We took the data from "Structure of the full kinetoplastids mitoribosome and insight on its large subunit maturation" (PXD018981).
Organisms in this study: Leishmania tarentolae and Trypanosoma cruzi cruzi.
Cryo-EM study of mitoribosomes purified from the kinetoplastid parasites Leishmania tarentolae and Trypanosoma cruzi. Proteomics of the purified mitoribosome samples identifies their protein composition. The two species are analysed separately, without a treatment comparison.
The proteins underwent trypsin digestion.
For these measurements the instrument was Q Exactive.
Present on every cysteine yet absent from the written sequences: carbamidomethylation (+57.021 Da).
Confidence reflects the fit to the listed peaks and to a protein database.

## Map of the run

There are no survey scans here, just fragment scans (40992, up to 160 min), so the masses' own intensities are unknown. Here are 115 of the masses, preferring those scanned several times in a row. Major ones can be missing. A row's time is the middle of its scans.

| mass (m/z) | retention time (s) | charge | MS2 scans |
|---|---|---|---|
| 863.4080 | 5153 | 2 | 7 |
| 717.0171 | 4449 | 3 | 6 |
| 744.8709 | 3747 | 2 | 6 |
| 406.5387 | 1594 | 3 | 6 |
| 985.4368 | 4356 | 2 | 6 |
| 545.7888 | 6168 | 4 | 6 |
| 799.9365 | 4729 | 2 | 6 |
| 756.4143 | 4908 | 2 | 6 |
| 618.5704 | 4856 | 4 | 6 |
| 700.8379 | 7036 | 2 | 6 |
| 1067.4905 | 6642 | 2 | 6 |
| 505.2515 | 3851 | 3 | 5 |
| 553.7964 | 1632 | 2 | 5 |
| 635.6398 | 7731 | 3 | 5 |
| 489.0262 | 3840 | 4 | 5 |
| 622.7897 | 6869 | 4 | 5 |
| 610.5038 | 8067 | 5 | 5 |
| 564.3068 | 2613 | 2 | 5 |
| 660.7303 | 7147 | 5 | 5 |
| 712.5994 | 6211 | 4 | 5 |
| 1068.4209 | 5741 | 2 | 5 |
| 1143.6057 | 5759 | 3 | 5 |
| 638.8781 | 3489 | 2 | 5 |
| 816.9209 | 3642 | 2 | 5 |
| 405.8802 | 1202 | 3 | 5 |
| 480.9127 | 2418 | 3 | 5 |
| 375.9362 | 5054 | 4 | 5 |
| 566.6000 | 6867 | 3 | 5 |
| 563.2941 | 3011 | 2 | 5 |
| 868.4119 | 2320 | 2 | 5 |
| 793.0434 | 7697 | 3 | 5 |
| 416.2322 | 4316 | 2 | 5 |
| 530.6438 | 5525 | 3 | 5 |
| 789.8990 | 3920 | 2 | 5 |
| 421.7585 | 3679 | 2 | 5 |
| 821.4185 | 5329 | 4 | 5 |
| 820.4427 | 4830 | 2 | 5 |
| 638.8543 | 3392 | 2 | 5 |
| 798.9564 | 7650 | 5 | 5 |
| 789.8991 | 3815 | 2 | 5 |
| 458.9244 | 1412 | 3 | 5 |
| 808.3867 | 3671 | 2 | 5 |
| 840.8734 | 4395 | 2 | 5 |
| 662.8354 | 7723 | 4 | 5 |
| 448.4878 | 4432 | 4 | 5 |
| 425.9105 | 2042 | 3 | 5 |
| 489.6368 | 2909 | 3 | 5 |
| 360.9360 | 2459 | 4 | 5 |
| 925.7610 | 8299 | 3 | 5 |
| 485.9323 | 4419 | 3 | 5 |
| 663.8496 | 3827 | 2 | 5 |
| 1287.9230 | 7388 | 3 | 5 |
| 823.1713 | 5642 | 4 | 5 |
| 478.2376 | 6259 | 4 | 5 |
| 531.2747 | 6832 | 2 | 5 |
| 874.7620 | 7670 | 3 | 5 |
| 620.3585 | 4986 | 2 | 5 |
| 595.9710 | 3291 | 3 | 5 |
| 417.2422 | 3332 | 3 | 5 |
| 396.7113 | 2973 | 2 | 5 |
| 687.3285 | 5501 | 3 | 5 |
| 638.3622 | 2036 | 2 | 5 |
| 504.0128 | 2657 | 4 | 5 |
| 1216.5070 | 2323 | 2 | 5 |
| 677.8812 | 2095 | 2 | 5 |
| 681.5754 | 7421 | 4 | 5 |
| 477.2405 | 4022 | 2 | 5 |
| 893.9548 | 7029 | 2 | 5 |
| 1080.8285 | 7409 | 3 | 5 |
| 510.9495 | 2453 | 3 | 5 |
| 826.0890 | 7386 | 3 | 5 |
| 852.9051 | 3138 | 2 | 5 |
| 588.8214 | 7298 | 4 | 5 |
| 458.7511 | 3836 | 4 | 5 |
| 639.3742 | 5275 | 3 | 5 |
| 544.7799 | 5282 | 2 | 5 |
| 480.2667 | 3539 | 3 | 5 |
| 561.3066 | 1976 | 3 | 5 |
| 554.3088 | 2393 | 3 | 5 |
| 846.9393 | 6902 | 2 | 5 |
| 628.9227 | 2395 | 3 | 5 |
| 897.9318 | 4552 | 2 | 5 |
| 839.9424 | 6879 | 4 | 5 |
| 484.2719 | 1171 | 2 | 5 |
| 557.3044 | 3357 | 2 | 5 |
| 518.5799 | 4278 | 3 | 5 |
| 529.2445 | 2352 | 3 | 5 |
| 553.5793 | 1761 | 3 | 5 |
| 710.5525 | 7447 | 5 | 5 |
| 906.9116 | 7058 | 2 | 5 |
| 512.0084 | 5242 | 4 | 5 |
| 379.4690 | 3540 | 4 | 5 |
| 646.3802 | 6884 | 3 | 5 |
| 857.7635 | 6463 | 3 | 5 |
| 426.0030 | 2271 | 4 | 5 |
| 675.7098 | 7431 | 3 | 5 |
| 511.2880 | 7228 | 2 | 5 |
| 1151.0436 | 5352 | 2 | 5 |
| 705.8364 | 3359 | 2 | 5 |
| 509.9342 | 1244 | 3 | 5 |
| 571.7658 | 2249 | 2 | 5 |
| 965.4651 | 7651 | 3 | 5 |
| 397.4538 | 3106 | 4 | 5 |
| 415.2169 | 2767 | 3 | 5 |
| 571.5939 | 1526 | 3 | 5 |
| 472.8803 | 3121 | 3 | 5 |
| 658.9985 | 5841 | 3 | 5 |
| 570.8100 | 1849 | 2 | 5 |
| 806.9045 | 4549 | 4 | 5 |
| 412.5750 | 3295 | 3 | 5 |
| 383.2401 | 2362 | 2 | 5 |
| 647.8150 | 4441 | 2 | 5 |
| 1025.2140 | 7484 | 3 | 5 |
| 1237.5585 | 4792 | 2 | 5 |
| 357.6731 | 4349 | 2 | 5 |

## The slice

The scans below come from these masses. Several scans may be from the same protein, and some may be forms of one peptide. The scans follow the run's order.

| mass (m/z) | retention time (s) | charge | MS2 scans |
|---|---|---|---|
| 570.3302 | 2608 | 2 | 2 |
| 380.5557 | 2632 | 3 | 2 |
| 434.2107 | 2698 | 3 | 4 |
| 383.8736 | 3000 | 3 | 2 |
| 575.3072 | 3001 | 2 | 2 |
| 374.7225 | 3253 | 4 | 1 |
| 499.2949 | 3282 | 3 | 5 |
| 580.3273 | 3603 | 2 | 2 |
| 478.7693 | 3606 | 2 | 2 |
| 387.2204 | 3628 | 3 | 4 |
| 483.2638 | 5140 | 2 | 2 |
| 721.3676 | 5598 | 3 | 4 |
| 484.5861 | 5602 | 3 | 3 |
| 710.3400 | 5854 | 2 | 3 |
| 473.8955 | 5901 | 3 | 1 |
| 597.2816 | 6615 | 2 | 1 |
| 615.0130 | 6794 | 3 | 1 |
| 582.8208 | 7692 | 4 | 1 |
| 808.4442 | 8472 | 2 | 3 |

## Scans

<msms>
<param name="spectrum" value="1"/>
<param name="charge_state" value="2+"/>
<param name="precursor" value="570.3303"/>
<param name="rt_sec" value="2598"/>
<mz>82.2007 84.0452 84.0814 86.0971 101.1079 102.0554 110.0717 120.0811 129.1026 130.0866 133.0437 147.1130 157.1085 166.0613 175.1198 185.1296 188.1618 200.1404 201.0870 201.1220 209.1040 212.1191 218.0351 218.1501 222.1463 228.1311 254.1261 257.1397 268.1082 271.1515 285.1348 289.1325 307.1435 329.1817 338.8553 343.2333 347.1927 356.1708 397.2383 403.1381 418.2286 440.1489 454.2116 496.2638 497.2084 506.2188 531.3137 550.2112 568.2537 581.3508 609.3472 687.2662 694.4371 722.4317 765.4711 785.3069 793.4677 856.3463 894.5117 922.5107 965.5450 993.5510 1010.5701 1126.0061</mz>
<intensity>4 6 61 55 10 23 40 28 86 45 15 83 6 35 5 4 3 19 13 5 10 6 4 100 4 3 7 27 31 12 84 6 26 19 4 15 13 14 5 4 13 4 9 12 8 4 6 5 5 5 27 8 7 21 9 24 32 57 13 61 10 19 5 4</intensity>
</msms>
Identified fragments:
84.0452 immonium E-H2O
84.0814 immonium K-NH3
86.0971 immonium L/I
101.1079 immonium K
102.0554 immonium E
129.1026 y1-H2O
130.0866 y1-NH3
147.1130 y1
185.1296 LA internal
200.1404 y2-H2O
201.0870 AE internal
201.1220 y2-NH3
218.1501 y2
254.1261 b2-NH3
271.1515 b2
329.1817 y3-H2O
347.1927 y3
397.2383 b7^2+
418.2286 y4
496.2638 b4
531.3137 y5
581.3508 a5
609.3472 b5
694.4371 a6
722.4317 b6
765.4711 a7
793.4677 b7
894.5117 a8
922.5107 b8
965.5450 y9-H2O
993.5510 b9
Best match: RNPQLLAEAK
Match probability: 99%
Other candidates: nothing close

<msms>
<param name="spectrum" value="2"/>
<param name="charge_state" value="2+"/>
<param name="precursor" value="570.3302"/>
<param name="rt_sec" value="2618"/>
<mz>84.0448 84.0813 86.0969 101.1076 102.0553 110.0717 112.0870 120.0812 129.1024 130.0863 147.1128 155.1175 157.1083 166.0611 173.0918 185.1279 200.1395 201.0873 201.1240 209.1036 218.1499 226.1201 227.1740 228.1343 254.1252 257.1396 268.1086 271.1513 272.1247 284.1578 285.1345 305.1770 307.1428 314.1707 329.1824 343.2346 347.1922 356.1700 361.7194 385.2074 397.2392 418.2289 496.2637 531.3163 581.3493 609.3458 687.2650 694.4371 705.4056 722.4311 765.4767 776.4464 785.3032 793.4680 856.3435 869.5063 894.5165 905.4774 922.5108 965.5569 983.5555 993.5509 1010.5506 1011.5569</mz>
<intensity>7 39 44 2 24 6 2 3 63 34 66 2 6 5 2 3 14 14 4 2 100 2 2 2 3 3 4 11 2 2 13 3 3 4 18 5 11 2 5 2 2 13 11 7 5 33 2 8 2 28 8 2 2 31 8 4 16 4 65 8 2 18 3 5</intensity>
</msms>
The same precursor as scan 1 and at about the same time. Shared peaks include scan 1's b7^2+, b8, b9, y1, y2, y3, y4 and y5.
Identified fragments:
84.0448 immonium E-H2O
84.0813 immonium K-NH3
86.0969 immonium L/I
101.1076 immonium K
102.0553 immonium E
112.0870 immonium R-NH3
129.1024 y1-H2O
130.0863 y1-NH3
147.1128 y1
173.0918 AE-CO internal
185.1279 LA internal
200.1395 y2-H2O
201.0873 AE internal
201.1240 y2-NH3
218.1499 y2
226.1201 PQ internal
227.1740 LL internal
254.1252 b2-NH3
271.1513 b2
272.1247 AEA internal
305.1770 b5^2+
314.1707 LAE internal
329.1824 y3-H2O
347.1922 y3
361.7194 b6^2+
385.2074 LAEA internal
397.2392 b7^2+
418.2289 y4
496.2637 b4
531.3163 y5
581.3493 a5
609.3458 b5
694.4371 a6
705.4056 b6-NH3
722.4311 b6
765.4767 a7
776.4464 b7-NH3
793.4680 b7
869.5063 y8
894.5165 a8
905.4774 b8-NH3
922.5108 b8
965.5569 a9
983.5555 y9
993.5509 b9
Best match: RNPQLLAEAK
Match probability: 99%
Other candidates: nothing close

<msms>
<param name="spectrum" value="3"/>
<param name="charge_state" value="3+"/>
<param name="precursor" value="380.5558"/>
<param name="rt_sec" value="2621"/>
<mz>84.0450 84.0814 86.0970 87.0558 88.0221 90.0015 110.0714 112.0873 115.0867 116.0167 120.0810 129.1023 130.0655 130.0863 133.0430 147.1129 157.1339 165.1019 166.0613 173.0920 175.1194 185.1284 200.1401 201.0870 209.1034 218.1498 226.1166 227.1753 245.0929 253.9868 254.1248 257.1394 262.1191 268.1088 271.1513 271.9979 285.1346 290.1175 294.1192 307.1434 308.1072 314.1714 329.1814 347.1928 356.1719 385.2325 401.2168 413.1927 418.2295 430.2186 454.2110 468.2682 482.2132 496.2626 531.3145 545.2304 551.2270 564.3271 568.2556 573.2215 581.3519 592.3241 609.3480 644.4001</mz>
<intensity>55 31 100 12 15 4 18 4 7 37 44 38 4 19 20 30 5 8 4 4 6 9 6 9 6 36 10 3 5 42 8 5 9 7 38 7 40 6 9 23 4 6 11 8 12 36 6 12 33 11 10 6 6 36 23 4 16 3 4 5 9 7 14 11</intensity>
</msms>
The same neutral mass as scan 2, at another charge and at about the same time. The peaks in common include that scan's b2, b4, b5, y1, y2, y3, y4 and y5.
Identified fragments:
84.0450 immonium E-H2O
84.0814 immonium K-NH3
86.0970 immonium L/I
87.0558 immonium N
112.0873 immonium R-NH3
129.1023 y1-H2O
130.0863 y1-NH3
147.1129 y1
200.1401 y2-H2O
218.1498 y2
254.1248 b2-NH3
271.1513 b2
314.1714 LAE internal
329.1814 y3-H2O
347.1928 y3
418.2295 y4
468.2682 a4
496.2626 b4
531.3145 y5
581.3519 a5
592.3241 b5-NH3
609.3480 b5
644.4001 y6
Best match: RNPQLLAEAK
Match probability: 99%
Other candidates: nothing close
Likely co-fragmented peptide: FHAGCNFCK (3+, m/z 380.83): b2 285.1346, y2 307.1434, b3 356.1719, b4 413.1927, y3 454.2110, y4 568.2556, b5 573.2215

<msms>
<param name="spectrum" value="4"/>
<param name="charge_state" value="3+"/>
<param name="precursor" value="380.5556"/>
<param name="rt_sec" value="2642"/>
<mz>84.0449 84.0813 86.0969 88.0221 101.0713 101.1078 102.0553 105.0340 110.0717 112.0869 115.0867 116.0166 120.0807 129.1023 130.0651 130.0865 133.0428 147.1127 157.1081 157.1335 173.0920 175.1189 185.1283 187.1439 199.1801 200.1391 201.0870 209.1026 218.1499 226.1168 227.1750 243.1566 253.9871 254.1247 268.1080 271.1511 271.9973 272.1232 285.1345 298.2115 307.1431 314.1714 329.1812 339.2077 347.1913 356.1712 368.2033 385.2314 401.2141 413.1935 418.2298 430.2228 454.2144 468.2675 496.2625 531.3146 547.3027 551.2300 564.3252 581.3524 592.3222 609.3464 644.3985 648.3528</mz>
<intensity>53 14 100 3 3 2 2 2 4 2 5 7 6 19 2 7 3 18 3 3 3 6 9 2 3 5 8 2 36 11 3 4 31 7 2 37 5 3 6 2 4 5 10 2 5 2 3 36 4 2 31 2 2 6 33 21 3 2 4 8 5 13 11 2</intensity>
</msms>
The same precursor as scan 3 and at about the same time. The peaks in common include scan 3's b4, b5, y1, y2, y3, y4, y5 and y6.
Identified fragments:
84.0449 immonium E-H2O
84.0813 immonium K-NH3
86.0969 immonium L/I
101.0713 immonium Q
101.1078 immonium K
102.0553 immonium E
112.0869 immonium R-NH3
129.1023 y1-H2O
130.0865 y1-NH3
147.1127 y1
157.1335 LA-CO internal
173.0920 AE-CO internal
185.1283 LA internal
199.1801 LL-CO internal
200.1391 y2-H2O
201.0870 AE internal
218.1499 y2
226.1168 PQ internal
227.1750 LL internal
243.1566 a2
254.1247 b2-NH3
271.1511 b2
272.1232 AEA internal
298.2115 LLA internal
314.1714 LAE internal
329.1812 y3-H2O
347.1913 y3
368.2033 b3
418.2298 y4
468.2675 a4
496.2625 b4
531.3146 y5
581.3524 a5
592.3222 b5-NH3
609.3464 b5
644.3985 y6
Best match: RNPQLLAEAK
Match probability: 99%
Other candidates: nothing close

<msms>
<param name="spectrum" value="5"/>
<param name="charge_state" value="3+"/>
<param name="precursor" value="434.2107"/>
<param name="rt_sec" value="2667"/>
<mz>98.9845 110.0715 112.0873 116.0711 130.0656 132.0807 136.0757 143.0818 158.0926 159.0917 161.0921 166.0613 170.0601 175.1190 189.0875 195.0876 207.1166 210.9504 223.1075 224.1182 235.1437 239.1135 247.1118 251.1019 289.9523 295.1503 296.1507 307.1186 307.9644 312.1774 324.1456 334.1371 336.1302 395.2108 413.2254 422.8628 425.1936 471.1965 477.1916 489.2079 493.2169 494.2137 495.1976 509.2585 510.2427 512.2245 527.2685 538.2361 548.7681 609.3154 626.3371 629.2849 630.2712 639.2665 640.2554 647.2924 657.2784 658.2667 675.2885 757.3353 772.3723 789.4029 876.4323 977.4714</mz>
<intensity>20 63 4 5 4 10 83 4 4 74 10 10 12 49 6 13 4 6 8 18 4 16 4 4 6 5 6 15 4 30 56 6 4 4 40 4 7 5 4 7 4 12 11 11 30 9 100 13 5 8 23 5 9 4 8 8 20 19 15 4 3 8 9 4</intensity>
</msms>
Identified fragments:
110.0715 immonium H
112.0873 immonium R-NH3
136.0757 immonium Y
158.0926 y1-NH3
159.0917 immonium W
161.0921 TS-CO internal
175.1190 y1
189.0875 TS internal
207.1166 y3^2+
223.1075 SY-CO internal
239.1135 HT internal
251.1019 SY internal
295.1503 y2-NH3
296.1507 a2
312.1774 y2
324.1456 b2
413.2254 y3
425.1936 b3
489.2079 HTSY internal
494.2137 b4-H2O
509.2585 y4-H2O
510.2427 y4-NH3
512.2245 b4
527.2685 y4
548.7681 y9-H2O^2+
609.3154 y5-NH3
626.3371 y5
647.2924 a5
657.2784 b5-H2O
675.2885 b5
772.3723 y6-NH3
789.4029 y6
876.4323 y7
977.4714 y8
Best match: WHTSYVNTHR
Match probability: 99%
Other candidates: nothing close

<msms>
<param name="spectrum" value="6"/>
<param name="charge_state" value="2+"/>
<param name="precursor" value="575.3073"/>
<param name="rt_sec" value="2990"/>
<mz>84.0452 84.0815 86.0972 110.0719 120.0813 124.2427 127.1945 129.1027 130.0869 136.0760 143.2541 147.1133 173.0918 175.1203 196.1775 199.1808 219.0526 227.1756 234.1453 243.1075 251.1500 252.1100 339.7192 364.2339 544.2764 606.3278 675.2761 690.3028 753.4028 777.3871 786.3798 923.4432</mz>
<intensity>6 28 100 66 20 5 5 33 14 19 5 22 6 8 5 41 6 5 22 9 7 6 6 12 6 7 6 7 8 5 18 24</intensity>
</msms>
Identified fragments:
84.0452 immonium Q-NH3
84.0815 immonium K-NH3
86.0972 immonium L/I
110.0719 immonium H
120.0813 immonium F
129.1027 y1-H2O
130.0869 y1-NH3
136.0760 immonium Y
147.1133 y1
199.1808 a2
227.1756 b2
234.1453 y2
243.1075 NQ internal
251.1500 IH internal
252.1100 HN internal
364.2339 b3
544.2764 y4
606.3278 b5
753.4028 b6
786.3798 y6
923.4432 y7
Best match: IIHNQFYSK
Match probability: 99%
Other candidates: nothing close

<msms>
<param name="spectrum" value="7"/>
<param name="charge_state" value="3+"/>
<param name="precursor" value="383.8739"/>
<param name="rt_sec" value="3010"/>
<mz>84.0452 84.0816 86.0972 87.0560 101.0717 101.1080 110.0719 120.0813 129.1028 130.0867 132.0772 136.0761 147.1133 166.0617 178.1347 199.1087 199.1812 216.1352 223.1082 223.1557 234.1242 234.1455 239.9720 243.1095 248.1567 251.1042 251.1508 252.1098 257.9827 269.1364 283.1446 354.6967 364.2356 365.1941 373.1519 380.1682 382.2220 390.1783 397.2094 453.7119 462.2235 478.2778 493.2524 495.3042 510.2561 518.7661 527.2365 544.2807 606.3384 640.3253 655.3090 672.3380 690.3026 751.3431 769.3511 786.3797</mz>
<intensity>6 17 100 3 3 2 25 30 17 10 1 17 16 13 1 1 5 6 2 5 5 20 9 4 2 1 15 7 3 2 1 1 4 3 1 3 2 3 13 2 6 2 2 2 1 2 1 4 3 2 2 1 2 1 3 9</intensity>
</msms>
The same neutral mass as scan 6, at another charge and at about the same time. Recurring here: that scan's b3, b5, y1, y2, y4 and y6.
Identified fragments:
84.0452 immonium Q-NH3
84.0816 immonium K-NH3
86.0972 immonium L/I
87.0560 immonium N
101.0717 immonium Q
101.1080 immonium K
110.0719 immonium H
120.0813 immonium F
129.1028 y1-H2O
130.0867 y1-NH3
136.0761 immonium Y
147.1133 y1
199.1087 y3^2+
199.1812 a2
216.1352 y2-H2O
223.1082 YS-CO internal
223.1557 IH-CO internal
234.1455 y2
243.1095 NQ internal
251.1042 YS internal
251.1508 IH internal
252.1098 HN internal
364.2356 b3
365.1941 IHN internal
380.1682 HNQ internal
390.1783 NQF internal
397.2094 y3
453.7119 y7-NH3^2+
462.2235 y7^2+
478.2778 b4
493.2524 b8-H2O^2+
510.2561 y8-NH3^2+
518.7661 y8^2+
527.2365 HNQF internal
544.2807 y4
606.3384 b5
655.3090 y5-NH3
672.3380 y5
769.3511 y6-NH3
786.3797 y6
Best match: IIHNQFYSK
Match probability: 99%
Other candidates: nothing close

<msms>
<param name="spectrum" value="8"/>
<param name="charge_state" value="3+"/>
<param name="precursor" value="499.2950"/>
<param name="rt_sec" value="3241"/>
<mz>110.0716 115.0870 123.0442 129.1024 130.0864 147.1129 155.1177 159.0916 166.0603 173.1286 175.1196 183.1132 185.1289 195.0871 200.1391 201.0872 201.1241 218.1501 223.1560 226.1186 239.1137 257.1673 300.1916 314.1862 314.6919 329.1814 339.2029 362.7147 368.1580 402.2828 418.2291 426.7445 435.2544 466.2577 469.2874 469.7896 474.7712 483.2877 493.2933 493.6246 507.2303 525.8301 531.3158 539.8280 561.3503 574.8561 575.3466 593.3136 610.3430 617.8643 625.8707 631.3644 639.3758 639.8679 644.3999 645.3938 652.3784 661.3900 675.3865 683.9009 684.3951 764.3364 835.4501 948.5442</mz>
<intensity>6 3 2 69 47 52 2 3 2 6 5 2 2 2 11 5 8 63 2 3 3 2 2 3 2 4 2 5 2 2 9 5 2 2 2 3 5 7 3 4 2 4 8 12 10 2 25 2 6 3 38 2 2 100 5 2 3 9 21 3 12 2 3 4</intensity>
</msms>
Against scan 1, this peptide measures about 356.22 Da heavier. Shared peaks include that scan's y1, y2, y4 and y5. Shifted by that mass, divided by the ion's charge: scan 1's b7^2+ to 575.3466 (b10^2+ here).
Identified fragments:
129.1024 y1-H2O
130.0864 y1-NH3
147.1129 y1
173.1286 a2
183.1132 b2-H2O
185.1289 LA internal
200.1391 y2-H2O
201.0872 AE internal
201.1241 b2
218.1501 y2
226.1186 PQ internal
257.1673 b4^2+
314.1862 b5^2+
329.1814 y3-H2O
339.2029 PQL internal
362.7147 b6^2+
418.2291 y4
426.7445 b7^2+
435.2544 y8^2+
474.7712 b8-NH3^2+
483.2877 b8^2+
493.2933 precursor-H2O^3+
493.6246 precursor-NH3^3+
531.3158 y5
539.8280 b9^2+
575.3466 b10^2+
610.3430 b5-NH3
639.3758 y11-H2O^2+
639.8679 b11^2+
644.3999 y6
675.3865 b12^2+
835.4501 b7-NH3
948.5442 b8-NH3
Best match: SLRRNPQLLAEAK
Match probability: 99%
Other candidates: nothing close

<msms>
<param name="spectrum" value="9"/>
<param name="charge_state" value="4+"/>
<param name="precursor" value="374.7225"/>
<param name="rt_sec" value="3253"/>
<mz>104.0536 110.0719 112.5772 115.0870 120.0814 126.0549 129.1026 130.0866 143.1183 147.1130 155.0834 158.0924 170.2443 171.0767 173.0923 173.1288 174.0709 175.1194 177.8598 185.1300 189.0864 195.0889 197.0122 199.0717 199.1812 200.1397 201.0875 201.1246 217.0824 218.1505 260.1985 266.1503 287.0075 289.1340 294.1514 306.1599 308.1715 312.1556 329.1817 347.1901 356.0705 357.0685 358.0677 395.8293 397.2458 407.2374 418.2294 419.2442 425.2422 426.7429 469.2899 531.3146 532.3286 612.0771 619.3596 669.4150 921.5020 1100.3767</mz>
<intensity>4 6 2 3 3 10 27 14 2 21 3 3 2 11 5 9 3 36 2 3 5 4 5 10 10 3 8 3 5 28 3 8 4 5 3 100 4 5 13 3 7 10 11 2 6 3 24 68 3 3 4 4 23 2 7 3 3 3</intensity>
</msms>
The same neutral mass as scan 8, in a different charge state and at about the same time. The peaks in common include that scan's b2, b7^2+, y1, y2, y4 and y5.
Identified fragments:
129.1026 y1-H2O
130.0866 y1-NH3
147.1130 y1
173.1288 a2
200.1397 y2-H2O
201.1246 b2
218.1505 y2
329.1817 y3-H2O
347.1901 y3
418.2294 y4
426.7429 b7^2+
531.3146 y5
Best match: SLRRNPQLLAEAK
Match probability: 99%
Other candidates: nothing close

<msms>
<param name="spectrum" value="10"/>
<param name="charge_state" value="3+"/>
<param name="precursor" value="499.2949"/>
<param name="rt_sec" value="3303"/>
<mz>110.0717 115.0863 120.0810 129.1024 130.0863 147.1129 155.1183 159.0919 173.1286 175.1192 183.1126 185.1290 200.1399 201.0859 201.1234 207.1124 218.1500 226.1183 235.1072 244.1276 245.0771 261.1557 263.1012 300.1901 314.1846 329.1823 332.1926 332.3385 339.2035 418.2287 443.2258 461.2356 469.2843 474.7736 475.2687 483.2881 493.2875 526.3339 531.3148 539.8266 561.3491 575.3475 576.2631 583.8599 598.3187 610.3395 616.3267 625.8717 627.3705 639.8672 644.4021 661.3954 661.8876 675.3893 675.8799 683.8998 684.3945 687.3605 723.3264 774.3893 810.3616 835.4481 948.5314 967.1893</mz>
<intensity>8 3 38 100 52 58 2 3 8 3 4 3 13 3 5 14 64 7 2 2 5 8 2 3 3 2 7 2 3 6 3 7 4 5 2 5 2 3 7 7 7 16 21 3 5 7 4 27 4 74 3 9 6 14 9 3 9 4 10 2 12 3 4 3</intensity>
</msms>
The same precursor as scan 8. Recurring here: that scan's b10^2+, b11^2+, b12^2+, y1, y2, y4, y5 and y6.
Identified fragments:
129.1024 y1-H2O
130.0863 y1-NH3
147.1129 y1
173.1286 a2
183.1126 b2-H2O
185.1290 LA internal
200.1399 y2-H2O
201.0859 AE internal
201.1234 b2
218.1500 y2
226.1183 PQ internal
314.1846 b5^2+
329.1823 y3-H2O
339.2035 PQL internal
418.2287 y4
474.7736 b8-NH3^2+
483.2881 b8^2+
493.2875 precursor-H2O^3+
531.3148 y5
539.8266 b9^2+
575.3475 b10^2+
610.3395 b5-NH3
627.3705 b5
639.8672 b11^2+
644.4021 y6
675.3893 b12^2+
835.4481 b7-NH3
948.5314 b8-NH3
Best match: SLRRNPQLLAEAK
Match probability: 99%
Other candidates: nothing close

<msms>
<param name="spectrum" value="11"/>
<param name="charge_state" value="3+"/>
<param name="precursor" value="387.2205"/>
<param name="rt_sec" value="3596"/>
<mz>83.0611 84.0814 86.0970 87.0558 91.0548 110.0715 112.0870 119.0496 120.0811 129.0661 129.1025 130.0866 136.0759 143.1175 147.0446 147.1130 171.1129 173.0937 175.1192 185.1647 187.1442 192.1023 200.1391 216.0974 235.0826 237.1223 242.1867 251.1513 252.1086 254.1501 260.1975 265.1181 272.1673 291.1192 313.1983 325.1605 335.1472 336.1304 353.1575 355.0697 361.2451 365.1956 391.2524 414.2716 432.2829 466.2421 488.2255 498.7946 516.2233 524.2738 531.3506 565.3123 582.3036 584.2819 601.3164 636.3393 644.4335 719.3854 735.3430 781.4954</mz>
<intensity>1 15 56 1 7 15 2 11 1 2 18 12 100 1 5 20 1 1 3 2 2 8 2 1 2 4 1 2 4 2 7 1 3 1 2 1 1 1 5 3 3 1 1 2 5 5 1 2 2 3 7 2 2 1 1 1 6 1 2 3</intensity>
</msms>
Identified fragments:
84.0814 immonium K-NH3
86.0970 immonium L/I
87.0558 immonium N
110.0715 immonium H
129.1025 y1-H2O
130.0866 y1-NH3
136.0759 immonium Y
143.1175 VA-CO internal
147.1130 y1
171.1129 VA internal
173.0937 AT internal
216.0974 TN internal
237.1223 a2
242.1867 y2-H2O
251.1513 HL internal
252.1086 NH internal
260.1975 y2
265.1181 b2
335.1472 TNH-H2O internal
353.1575 TNH internal
361.2451 y3
365.1956 NHL internal
391.2524 y7^2+
414.2716 y4-H2O
432.2829 y4
466.2421 TNHL internal
488.2255 a4
498.7946 y9^2+
516.2233 b4
531.3506 y5
644.4335 y6
781.4954 y7
Best match: YTNHLVATLK
Match probability: 99%
Other candidates: nothing close

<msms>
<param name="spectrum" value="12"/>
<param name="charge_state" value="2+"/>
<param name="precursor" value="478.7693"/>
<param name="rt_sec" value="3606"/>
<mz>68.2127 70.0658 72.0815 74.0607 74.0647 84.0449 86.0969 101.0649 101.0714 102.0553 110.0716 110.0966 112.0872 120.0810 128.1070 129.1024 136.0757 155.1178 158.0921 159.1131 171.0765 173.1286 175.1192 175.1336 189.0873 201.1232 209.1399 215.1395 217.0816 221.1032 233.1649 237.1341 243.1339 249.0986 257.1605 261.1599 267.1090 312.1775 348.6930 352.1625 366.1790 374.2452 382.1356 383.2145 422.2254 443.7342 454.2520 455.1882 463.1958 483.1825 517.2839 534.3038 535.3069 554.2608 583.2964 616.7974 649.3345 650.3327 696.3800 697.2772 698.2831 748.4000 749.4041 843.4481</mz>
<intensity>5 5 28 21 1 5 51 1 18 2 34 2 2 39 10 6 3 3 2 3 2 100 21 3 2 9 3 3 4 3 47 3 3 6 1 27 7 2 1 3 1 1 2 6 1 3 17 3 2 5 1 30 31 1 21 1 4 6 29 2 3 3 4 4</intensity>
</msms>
Identified fragments:
84.0449 immonium E-H2O
86.0969 immonium L/I
102.0553 immonium E
110.0716 immonium H
112.0872 immonium R-NH3
120.0810 immonium F
158.0921 y1-NH3
175.1192 y1
215.1395 LE-CO internal
233.1649 a2
243.1339 LE internal
261.1599 b2
312.1775 y2
348.6930 y6^2+
374.2452 b3
383.2145 y3
422.2254 y7^2+
454.2520 y4
583.2964 y5
696.3800 y6
843.4481 y7
Best match: LFLEAAHR
Match probability: 99%
Other candidates: nothing close

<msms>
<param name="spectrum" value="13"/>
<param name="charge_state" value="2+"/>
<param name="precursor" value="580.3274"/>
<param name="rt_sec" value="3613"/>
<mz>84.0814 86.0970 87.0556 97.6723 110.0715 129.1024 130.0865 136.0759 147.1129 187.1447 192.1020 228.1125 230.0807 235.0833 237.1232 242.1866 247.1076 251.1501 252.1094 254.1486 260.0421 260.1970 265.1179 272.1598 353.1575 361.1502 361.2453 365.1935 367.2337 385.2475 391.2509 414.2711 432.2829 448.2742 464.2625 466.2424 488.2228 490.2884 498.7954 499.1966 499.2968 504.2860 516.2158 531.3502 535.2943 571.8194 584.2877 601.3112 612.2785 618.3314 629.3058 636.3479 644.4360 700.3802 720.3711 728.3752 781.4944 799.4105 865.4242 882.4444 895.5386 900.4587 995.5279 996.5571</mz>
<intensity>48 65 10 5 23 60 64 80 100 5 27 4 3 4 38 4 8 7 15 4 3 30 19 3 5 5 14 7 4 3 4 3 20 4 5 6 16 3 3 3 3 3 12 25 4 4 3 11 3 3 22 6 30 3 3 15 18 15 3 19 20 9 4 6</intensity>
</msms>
Same neutral mass as scan 11, in a different charge state and at about the same time. The peaks in common include scan 11's y2, y3, y4, y5, y6, y7, y7^2+ and y9^2+.
Identified fragments:
84.0814 immonium K-NH3
86.0970 immonium L/I
87.0556 immonium N
110.0715 immonium H
129.1024 y1-H2O
130.0865 y1-NH3
136.0759 immonium Y
147.1129 y1
237.1232 a2
242.1866 y2-H2O
247.1076 b2-H2O
251.1501 HL internal
252.1094 NH internal
254.1486 VAT-H2O internal
260.1970 y2
265.1179 b2
272.1598 VAT internal
353.1575 TNH internal
361.1502 b3-H2O
361.2453 y3
365.1935 NHL internal
385.2475 LVAT internal
391.2509 y7^2+
414.2711 y4-H2O
432.2829 y4
448.2742 y8^2+
464.2625 NHLV internal
466.2424 TNHL internal
488.2228 a4
490.2884 y9-NH3^2+
498.7954 y9^2+
499.1966 b4-NH3
499.2968 y9^2+ 13C
516.2158 b4
531.3502 y5
571.8194 precursor-NH3^2+
601.3112 a5
612.2785 b5-NH3
629.3058 b5
644.4360 y6
700.3802 a6
728.3752 b6
781.4944 y7
799.4105 b7
882.4444 b8-H2O
895.5386 y8
900.4587 b8
995.5279 b9-H2O
Best match: YTNHLVATLK
Match probability: 99%
Other candidates: nothing close

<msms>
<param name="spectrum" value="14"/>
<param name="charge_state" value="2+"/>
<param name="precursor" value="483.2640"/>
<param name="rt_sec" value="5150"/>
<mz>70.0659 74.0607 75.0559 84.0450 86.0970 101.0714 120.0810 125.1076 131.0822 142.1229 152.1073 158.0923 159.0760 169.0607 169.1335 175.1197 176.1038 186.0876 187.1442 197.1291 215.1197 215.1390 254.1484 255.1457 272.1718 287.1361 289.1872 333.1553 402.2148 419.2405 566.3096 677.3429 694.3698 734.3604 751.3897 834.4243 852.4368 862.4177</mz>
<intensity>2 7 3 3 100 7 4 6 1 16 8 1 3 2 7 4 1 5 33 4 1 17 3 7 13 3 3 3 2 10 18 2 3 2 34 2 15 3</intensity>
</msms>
Identified fragments:
70.0659 immonium P
74.0607 immonium T
84.0450 immonium Q-NH3
86.0970 immonium L/I
101.0714 immonium Q
120.0810 immonium F
131.0822 TG-CO internal
158.0923 y1-NH3
159.0760 TG internal
175.1197 y1
186.0876 GQ internal
187.1442 a2
197.1291 b2-H2O
215.1390 b2
254.1484 b3-H2O
255.1457 y2-NH3
272.1718 y2
287.1361 TGQ internal
333.1553 GQF internal
402.2148 y3-NH3
419.2405 y3
566.3096 y4
677.3429 y5-NH3
734.3604 y6-NH3
751.3897 y6
834.4243 y7-H2O
852.4368 y7
Best match: LTGQFFPR
Match probability: 99%
Other candidates: nothing close

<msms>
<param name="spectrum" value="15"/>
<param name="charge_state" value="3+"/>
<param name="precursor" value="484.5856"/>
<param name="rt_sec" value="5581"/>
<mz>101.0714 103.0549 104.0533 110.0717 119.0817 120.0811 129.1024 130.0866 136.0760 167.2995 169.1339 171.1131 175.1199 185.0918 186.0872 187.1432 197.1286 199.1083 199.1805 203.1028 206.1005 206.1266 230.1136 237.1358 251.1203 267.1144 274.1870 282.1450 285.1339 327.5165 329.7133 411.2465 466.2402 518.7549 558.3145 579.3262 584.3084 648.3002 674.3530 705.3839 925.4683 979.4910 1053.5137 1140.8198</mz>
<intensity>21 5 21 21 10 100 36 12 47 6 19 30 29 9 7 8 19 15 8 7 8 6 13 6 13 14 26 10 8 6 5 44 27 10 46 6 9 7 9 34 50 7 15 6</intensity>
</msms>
Identified fragments:
101.0714 immonium Q
110.0717 immonium H
120.0811 immonium F
136.0760 immonium Y
169.1339 a2
171.1131 PT-CO internal
175.1199 y1
185.0918 TT-H2O internal
186.0872 QG internal
197.1286 b2
199.1083 PT internal
203.1028 TT internal
206.1266 y3^2+
230.1136 TQ internal
237.1358 HV internal
274.1870 y2
285.1339 FH internal
411.2465 y3
518.7549 y8-NH3^2+
558.3145 y4
584.3084 b6
648.3002 PTTQGY internal
705.3839 y5
925.4683 y7
Best match: VPTTQGYFFHVR
Match probability: 99%
Other candidates: nothing close

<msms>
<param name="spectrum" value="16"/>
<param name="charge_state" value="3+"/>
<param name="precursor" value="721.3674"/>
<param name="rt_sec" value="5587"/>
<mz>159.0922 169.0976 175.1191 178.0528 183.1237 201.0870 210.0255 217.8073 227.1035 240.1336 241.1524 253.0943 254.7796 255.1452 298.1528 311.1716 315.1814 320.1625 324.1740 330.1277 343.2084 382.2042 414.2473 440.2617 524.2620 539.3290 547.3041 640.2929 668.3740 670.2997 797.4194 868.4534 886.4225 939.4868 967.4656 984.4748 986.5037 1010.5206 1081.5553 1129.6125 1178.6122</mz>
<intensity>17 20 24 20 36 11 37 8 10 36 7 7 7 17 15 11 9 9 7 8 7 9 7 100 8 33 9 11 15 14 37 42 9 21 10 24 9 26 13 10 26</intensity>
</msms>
Identified fragments: no ion series assigned
Best match: no peptide assigned

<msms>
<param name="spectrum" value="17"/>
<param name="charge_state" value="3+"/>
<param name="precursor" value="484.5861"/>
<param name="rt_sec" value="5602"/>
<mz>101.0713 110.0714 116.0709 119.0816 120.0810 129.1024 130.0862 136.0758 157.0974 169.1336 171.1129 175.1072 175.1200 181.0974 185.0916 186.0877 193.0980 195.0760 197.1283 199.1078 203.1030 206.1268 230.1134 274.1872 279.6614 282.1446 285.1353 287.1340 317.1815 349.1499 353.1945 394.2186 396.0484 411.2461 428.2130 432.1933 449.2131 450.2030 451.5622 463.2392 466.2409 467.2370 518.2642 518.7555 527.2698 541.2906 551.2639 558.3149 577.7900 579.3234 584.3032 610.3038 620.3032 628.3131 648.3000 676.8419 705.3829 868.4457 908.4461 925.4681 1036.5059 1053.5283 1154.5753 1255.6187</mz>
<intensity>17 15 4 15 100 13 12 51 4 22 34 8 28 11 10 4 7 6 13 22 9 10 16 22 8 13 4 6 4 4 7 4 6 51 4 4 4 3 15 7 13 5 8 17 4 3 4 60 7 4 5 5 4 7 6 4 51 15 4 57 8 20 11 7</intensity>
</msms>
Same precursor as scan 15 and at about the same time. Shared peaks include scan 15's b6, y1, y2, y3, y3^2+, y4, y5 and y7.
Identified fragments:
101.0713 immonium Q
110.0714 immonium H
120.0810 immonium F
136.0758 immonium Y
169.1336 a2
171.1129 PT-CO internal
175.1072 TT-CO internal
175.1200 y1
181.0974 PT-H2O internal
185.0916 TT-H2O internal
186.0877 QG internal
197.1283 b2
199.1078 PT internal
203.1030 TT internal
206.1268 y3^2+
230.1134 TQ internal
274.1872 y2
279.6614 y4^2+
285.1353 FH internal
287.1340 TQG internal
349.1499 QGY internal
353.1945 y5^2+
394.2186 y3-NH3
411.2461 y3
428.2130 PTTQ internal
451.5622 y11^3+
463.2392 y7^2+
518.7555 y8-NH3^2+
527.2698 y8^2+
541.2906 y4-NH3
558.3149 y4
577.7900 y9^2+
584.3032 b6
628.3131 y10^2+
648.3000 PTTQGY internal
676.8419 y11^2+
705.3829 y5
868.4457 y6
908.4461 y7-NH3
925.4681 y7
1036.5059 y8-NH3
1053.5283 y8
1154.5753 y9
1255.6187 y10
Best match: VPTTQGYFFHVR
Match probability: 99%
Other candidates: nothing close

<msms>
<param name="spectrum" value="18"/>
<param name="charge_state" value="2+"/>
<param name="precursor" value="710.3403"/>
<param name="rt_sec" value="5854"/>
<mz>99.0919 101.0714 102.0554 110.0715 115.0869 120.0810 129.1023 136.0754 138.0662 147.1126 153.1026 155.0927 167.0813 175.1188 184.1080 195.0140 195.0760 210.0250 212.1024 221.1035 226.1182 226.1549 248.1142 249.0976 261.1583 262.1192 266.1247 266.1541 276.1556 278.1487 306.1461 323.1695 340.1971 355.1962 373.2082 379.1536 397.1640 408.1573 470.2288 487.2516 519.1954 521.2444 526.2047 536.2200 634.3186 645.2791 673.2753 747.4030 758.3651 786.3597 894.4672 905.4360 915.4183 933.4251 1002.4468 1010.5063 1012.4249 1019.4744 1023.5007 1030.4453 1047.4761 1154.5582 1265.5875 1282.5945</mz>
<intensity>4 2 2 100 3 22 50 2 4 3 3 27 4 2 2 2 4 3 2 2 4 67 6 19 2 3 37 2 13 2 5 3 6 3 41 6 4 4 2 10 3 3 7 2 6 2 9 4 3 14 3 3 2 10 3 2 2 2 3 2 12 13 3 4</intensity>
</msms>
Identified fragments:
101.0714 immonium Q
102.0554 immonium E
110.0715 immonium H
120.0810 immonium F
184.1080 NP-CO internal
212.1024 NP internal
226.1549 PK internal
248.1142 b2-H2O
249.0976 b2-NH3
261.1583 FL internal
262.1192 FN internal
266.1247 b2
276.1556 y2
340.1971 NPK internal
355.1962 y3-H2O
373.2082 y3
379.1536 b3-H2O
397.1640 b3
408.1573 MEF internal
470.2288 y4-NH3
487.2516 y4
521.2444 MEFL internal
526.2047 b4
536.2200 QMEF internal
634.3186 y5
645.2791 a5
673.2753 b5
747.4030 y6
758.3651 a6
786.3597 b6
894.4672 y7
905.4360 a7
915.4183 b7-H2O
933.4251 b7
1019.4744 a8
1023.5007 y8
1030.4453 b8-NH3
1047.4761 b8
1154.5582 y9
1265.5875 y10-NH3
Best match: HQMEFLFNPKE
Match probability: 99%
Other candidates: nothing close

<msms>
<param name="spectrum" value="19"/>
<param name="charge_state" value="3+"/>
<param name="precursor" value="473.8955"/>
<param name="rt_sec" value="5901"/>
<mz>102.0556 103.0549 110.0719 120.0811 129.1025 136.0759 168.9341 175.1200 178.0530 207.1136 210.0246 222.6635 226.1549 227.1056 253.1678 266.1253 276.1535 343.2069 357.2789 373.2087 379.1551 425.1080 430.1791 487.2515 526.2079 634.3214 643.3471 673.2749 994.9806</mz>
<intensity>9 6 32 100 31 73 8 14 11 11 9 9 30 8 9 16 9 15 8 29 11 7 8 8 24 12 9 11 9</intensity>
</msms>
The same neutral mass as scan 18, in a different charge state. The peaks in common include scan 18's b2, b4, b5, y2, y3, y4 and y5.
Identified fragments:
102.0556 immonium E
110.0719 immonium H
120.0811 immonium F
226.1549 PK internal
266.1253 b2
276.1535 y2
373.2087 y3
379.1551 b3-H2O
487.2515 y4
526.2079 b4
634.3214 y5
673.2749 b5
Best match: HQMEFLFNPKE
Match probability: 99%
Other candidates: nothing close

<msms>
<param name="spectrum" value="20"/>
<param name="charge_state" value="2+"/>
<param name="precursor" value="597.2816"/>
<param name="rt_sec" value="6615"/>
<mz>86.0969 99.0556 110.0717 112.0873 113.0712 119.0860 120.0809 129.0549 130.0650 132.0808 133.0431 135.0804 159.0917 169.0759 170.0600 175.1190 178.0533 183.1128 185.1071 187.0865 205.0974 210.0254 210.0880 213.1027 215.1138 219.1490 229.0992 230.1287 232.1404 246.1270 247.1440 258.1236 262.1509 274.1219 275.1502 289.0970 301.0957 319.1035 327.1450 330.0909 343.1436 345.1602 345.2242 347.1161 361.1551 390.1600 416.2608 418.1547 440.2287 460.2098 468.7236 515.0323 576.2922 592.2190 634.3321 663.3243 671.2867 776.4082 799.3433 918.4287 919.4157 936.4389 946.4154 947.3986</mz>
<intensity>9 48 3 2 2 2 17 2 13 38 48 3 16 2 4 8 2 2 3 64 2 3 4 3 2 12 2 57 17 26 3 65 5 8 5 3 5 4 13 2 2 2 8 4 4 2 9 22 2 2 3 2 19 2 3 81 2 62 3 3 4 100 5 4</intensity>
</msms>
Identified fragments:
86.0969 immonium L/I
112.0873 immonium R-NH3
133.0431 immonium C(cam)
159.0917 immonium W
175.1190 y1
215.1138 y2-NH3
230.1287 a2
232.1404 y2
246.1270 CL-CO internal
258.1236 b2
274.1219 CL internal
343.1436 CLS-H2O internal
345.1602 CAL internal
345.2242 y3
347.1161 WC internal
361.1551 CLS internal
390.1600 a3
416.2608 y4
418.1547 b3
460.2098 y8-NH3^2+
468.7236 y8^2+
576.2922 y5
663.3243 y6
776.4082 y7
918.4287 y8-H2O
919.4157 y8-NH3
936.4389 y8
Best match: AWCLSCALGR
Match probability: 99%
Other candidates: nothing close

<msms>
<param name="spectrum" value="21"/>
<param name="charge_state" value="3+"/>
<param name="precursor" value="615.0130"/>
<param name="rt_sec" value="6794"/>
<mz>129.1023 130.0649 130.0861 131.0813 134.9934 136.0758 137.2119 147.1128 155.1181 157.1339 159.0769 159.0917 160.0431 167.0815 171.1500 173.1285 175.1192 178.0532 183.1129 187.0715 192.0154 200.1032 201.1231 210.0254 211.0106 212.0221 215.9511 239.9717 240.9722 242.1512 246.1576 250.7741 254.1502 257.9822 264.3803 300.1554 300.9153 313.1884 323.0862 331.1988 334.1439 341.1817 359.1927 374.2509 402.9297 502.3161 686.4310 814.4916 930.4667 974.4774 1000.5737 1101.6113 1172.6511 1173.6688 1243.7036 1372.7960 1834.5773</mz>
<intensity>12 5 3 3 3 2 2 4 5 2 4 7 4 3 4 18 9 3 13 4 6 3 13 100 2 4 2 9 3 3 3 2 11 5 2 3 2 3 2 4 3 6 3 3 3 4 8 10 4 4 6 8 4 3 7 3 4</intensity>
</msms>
Identified fragments:
159.0917 immonium W
173.1285 a2
175.1192 y1
183.1129 b2-H2O
201.1231 b2
246.1576 y2
254.1502 b3-H2O
313.1884 IQA internal
331.1988 a4
341.1817 b4-H2O
359.1927 b4
374.2509 y3
502.3161 y4
686.4310 y6
814.4916 y7
1000.5737 y8
1101.6113 y9
1172.6511 y10
1243.7036 y11
Best match: LSASIQAATWQAIQKAR
Match probability: 99%
Other candidates: nothing close

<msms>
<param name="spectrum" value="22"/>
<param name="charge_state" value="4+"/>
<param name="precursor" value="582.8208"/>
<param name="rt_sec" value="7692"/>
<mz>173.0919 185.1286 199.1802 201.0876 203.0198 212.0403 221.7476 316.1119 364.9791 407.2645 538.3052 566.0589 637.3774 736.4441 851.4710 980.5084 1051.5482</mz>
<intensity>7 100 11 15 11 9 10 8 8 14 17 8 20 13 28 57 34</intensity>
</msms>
Identified fragments:
173.0919 AE-CO internal
185.1286 b2
201.0876 AE internal
980.5084 y16^2+
Best match: ALLAMPAEFLQRPCVLETLR
Match probability: 55%
Other candidates: another sequence or form, 45%
Likely co-fragmented peptide: LAEDVVMFLK (2+, m/z 582.82): y3 407.2645, y4 538.3052, y5 637.3774, y6 736.4441, y7 851.4710, y9 1051.5482

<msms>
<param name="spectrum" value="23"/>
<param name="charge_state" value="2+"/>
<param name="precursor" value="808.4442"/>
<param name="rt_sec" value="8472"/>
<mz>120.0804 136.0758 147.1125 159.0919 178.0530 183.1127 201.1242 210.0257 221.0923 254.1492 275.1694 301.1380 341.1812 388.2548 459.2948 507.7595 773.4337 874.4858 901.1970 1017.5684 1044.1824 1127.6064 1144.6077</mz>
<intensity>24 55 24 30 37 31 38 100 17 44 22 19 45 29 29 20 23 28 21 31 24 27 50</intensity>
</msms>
Against scan 21, the neutral mass is about 227.14 Da lighter. Recurring here: scan 21's b2. Shifted by that mass: that scan's y3 to 147.1125 (y1 here), y4 to 275.1694 (y2 here), y6 to 459.2948 (y4 here), y8 to 773.4337 (y6 here), y9 to 874.4858 (y7 here).
Identified fragments:
147.1125 y1
159.0919 immonium W
183.1127 b2-H2O
201.1242 b2
254.1492 b3-H2O
275.1694 y2
341.1812 b4-H2O
388.2548 y3
459.2948 y4
773.4337 y6
874.4858 y7
1127.6064 y10-NH3
1144.6077 y10
Best match: LSASIQAATWQAIQK
Match probability: 99%
Other candidates: nothing close

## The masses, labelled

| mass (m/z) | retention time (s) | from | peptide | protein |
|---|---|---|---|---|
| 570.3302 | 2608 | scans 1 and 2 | RNPQLLAEAK | Uncharacterized protein (A0A640K7D3) |
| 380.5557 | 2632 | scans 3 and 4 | RNPQLLAEAK | Uncharacterized protein (A0A640K7D3) |
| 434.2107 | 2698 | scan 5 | WHTSYVNTHR | LIM zinc-binding domain-containing protein (A0A640KMA2) |
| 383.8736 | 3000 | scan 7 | IIHNQFYSK | LIM zinc-binding domain-containing protein (A0A640KMA2) |
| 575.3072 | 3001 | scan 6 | IIHNQFYSK | LIM zinc-binding domain-containing protein (A0A640KMA2) |
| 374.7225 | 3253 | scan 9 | SLRRNPQLLAEAK | Uncharacterized protein (A0A640K7D3) |
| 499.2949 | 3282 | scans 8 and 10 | SLRRNPQLLAEAK | Uncharacterized protein (A0A640K7D3) |
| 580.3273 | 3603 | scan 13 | YTNHLVATLK | Uncharacterized protein (A0A640K7D3) |
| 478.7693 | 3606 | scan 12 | LFLEAAHR | Uncharacterized protein (A0A640K7D3) |
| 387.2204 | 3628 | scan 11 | YTNHLVATLK | Uncharacterized protein (A0A640K7D3) |
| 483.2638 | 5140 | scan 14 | LTGQFFPR | LIM zinc-binding domain-containing protein (A0A640KMA2) |
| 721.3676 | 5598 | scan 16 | unassigned | - |
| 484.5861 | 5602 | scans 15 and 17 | VPTTQGYFFHVR | LIM zinc-binding domain-containing protein (A0A640KMA2) |
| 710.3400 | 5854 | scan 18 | HQMEFLFNPKE | LIM zinc-binding domain-containing protein (A0A640KMA2) |
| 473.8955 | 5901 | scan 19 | HQMEFLFNPKE | LIM zinc-binding domain-containing protein (A0A640KMA2) |
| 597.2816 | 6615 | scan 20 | AWCLSCALGR | LIM zinc-binding domain-containing protein (A0A640KMA2) |
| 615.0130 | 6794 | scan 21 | LSASIQAATWQAIQKAR | Uncharacterized protein (A0A640K7D3) |
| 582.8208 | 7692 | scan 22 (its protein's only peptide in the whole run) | ALLAMPAEFLQRPCVLETLR (uncertain) | Uncharacterized protein (A0A7J6Y536), if the peptide is right (rests on one peptide) |
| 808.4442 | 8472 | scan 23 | LSASIQAATWQAIQK | Uncharacterized protein (A0A640K7D3) |

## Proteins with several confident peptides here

- Scans 1, 2, 3, 4, 8, 9, 10, 11, 12, 13, 21 and 23: 6 peptides of Uncharacterized protein (LtaPh_0305800, A0A640K7D3). These scans cover residues 70-79, 82-89, 173-189 and 199-211 of its 388 residues.
- Scans 5, 6, 7, 14, 15, 17, 18, 19 and 20: 6 peptides of LIM zinc-binding domain-containing protein (LtaPh_3003400, A0A640KMA2). These scans cover residues 134-145, 156-164, 168-177, 186-195, 200-207 and 210-220 of its 220 residues.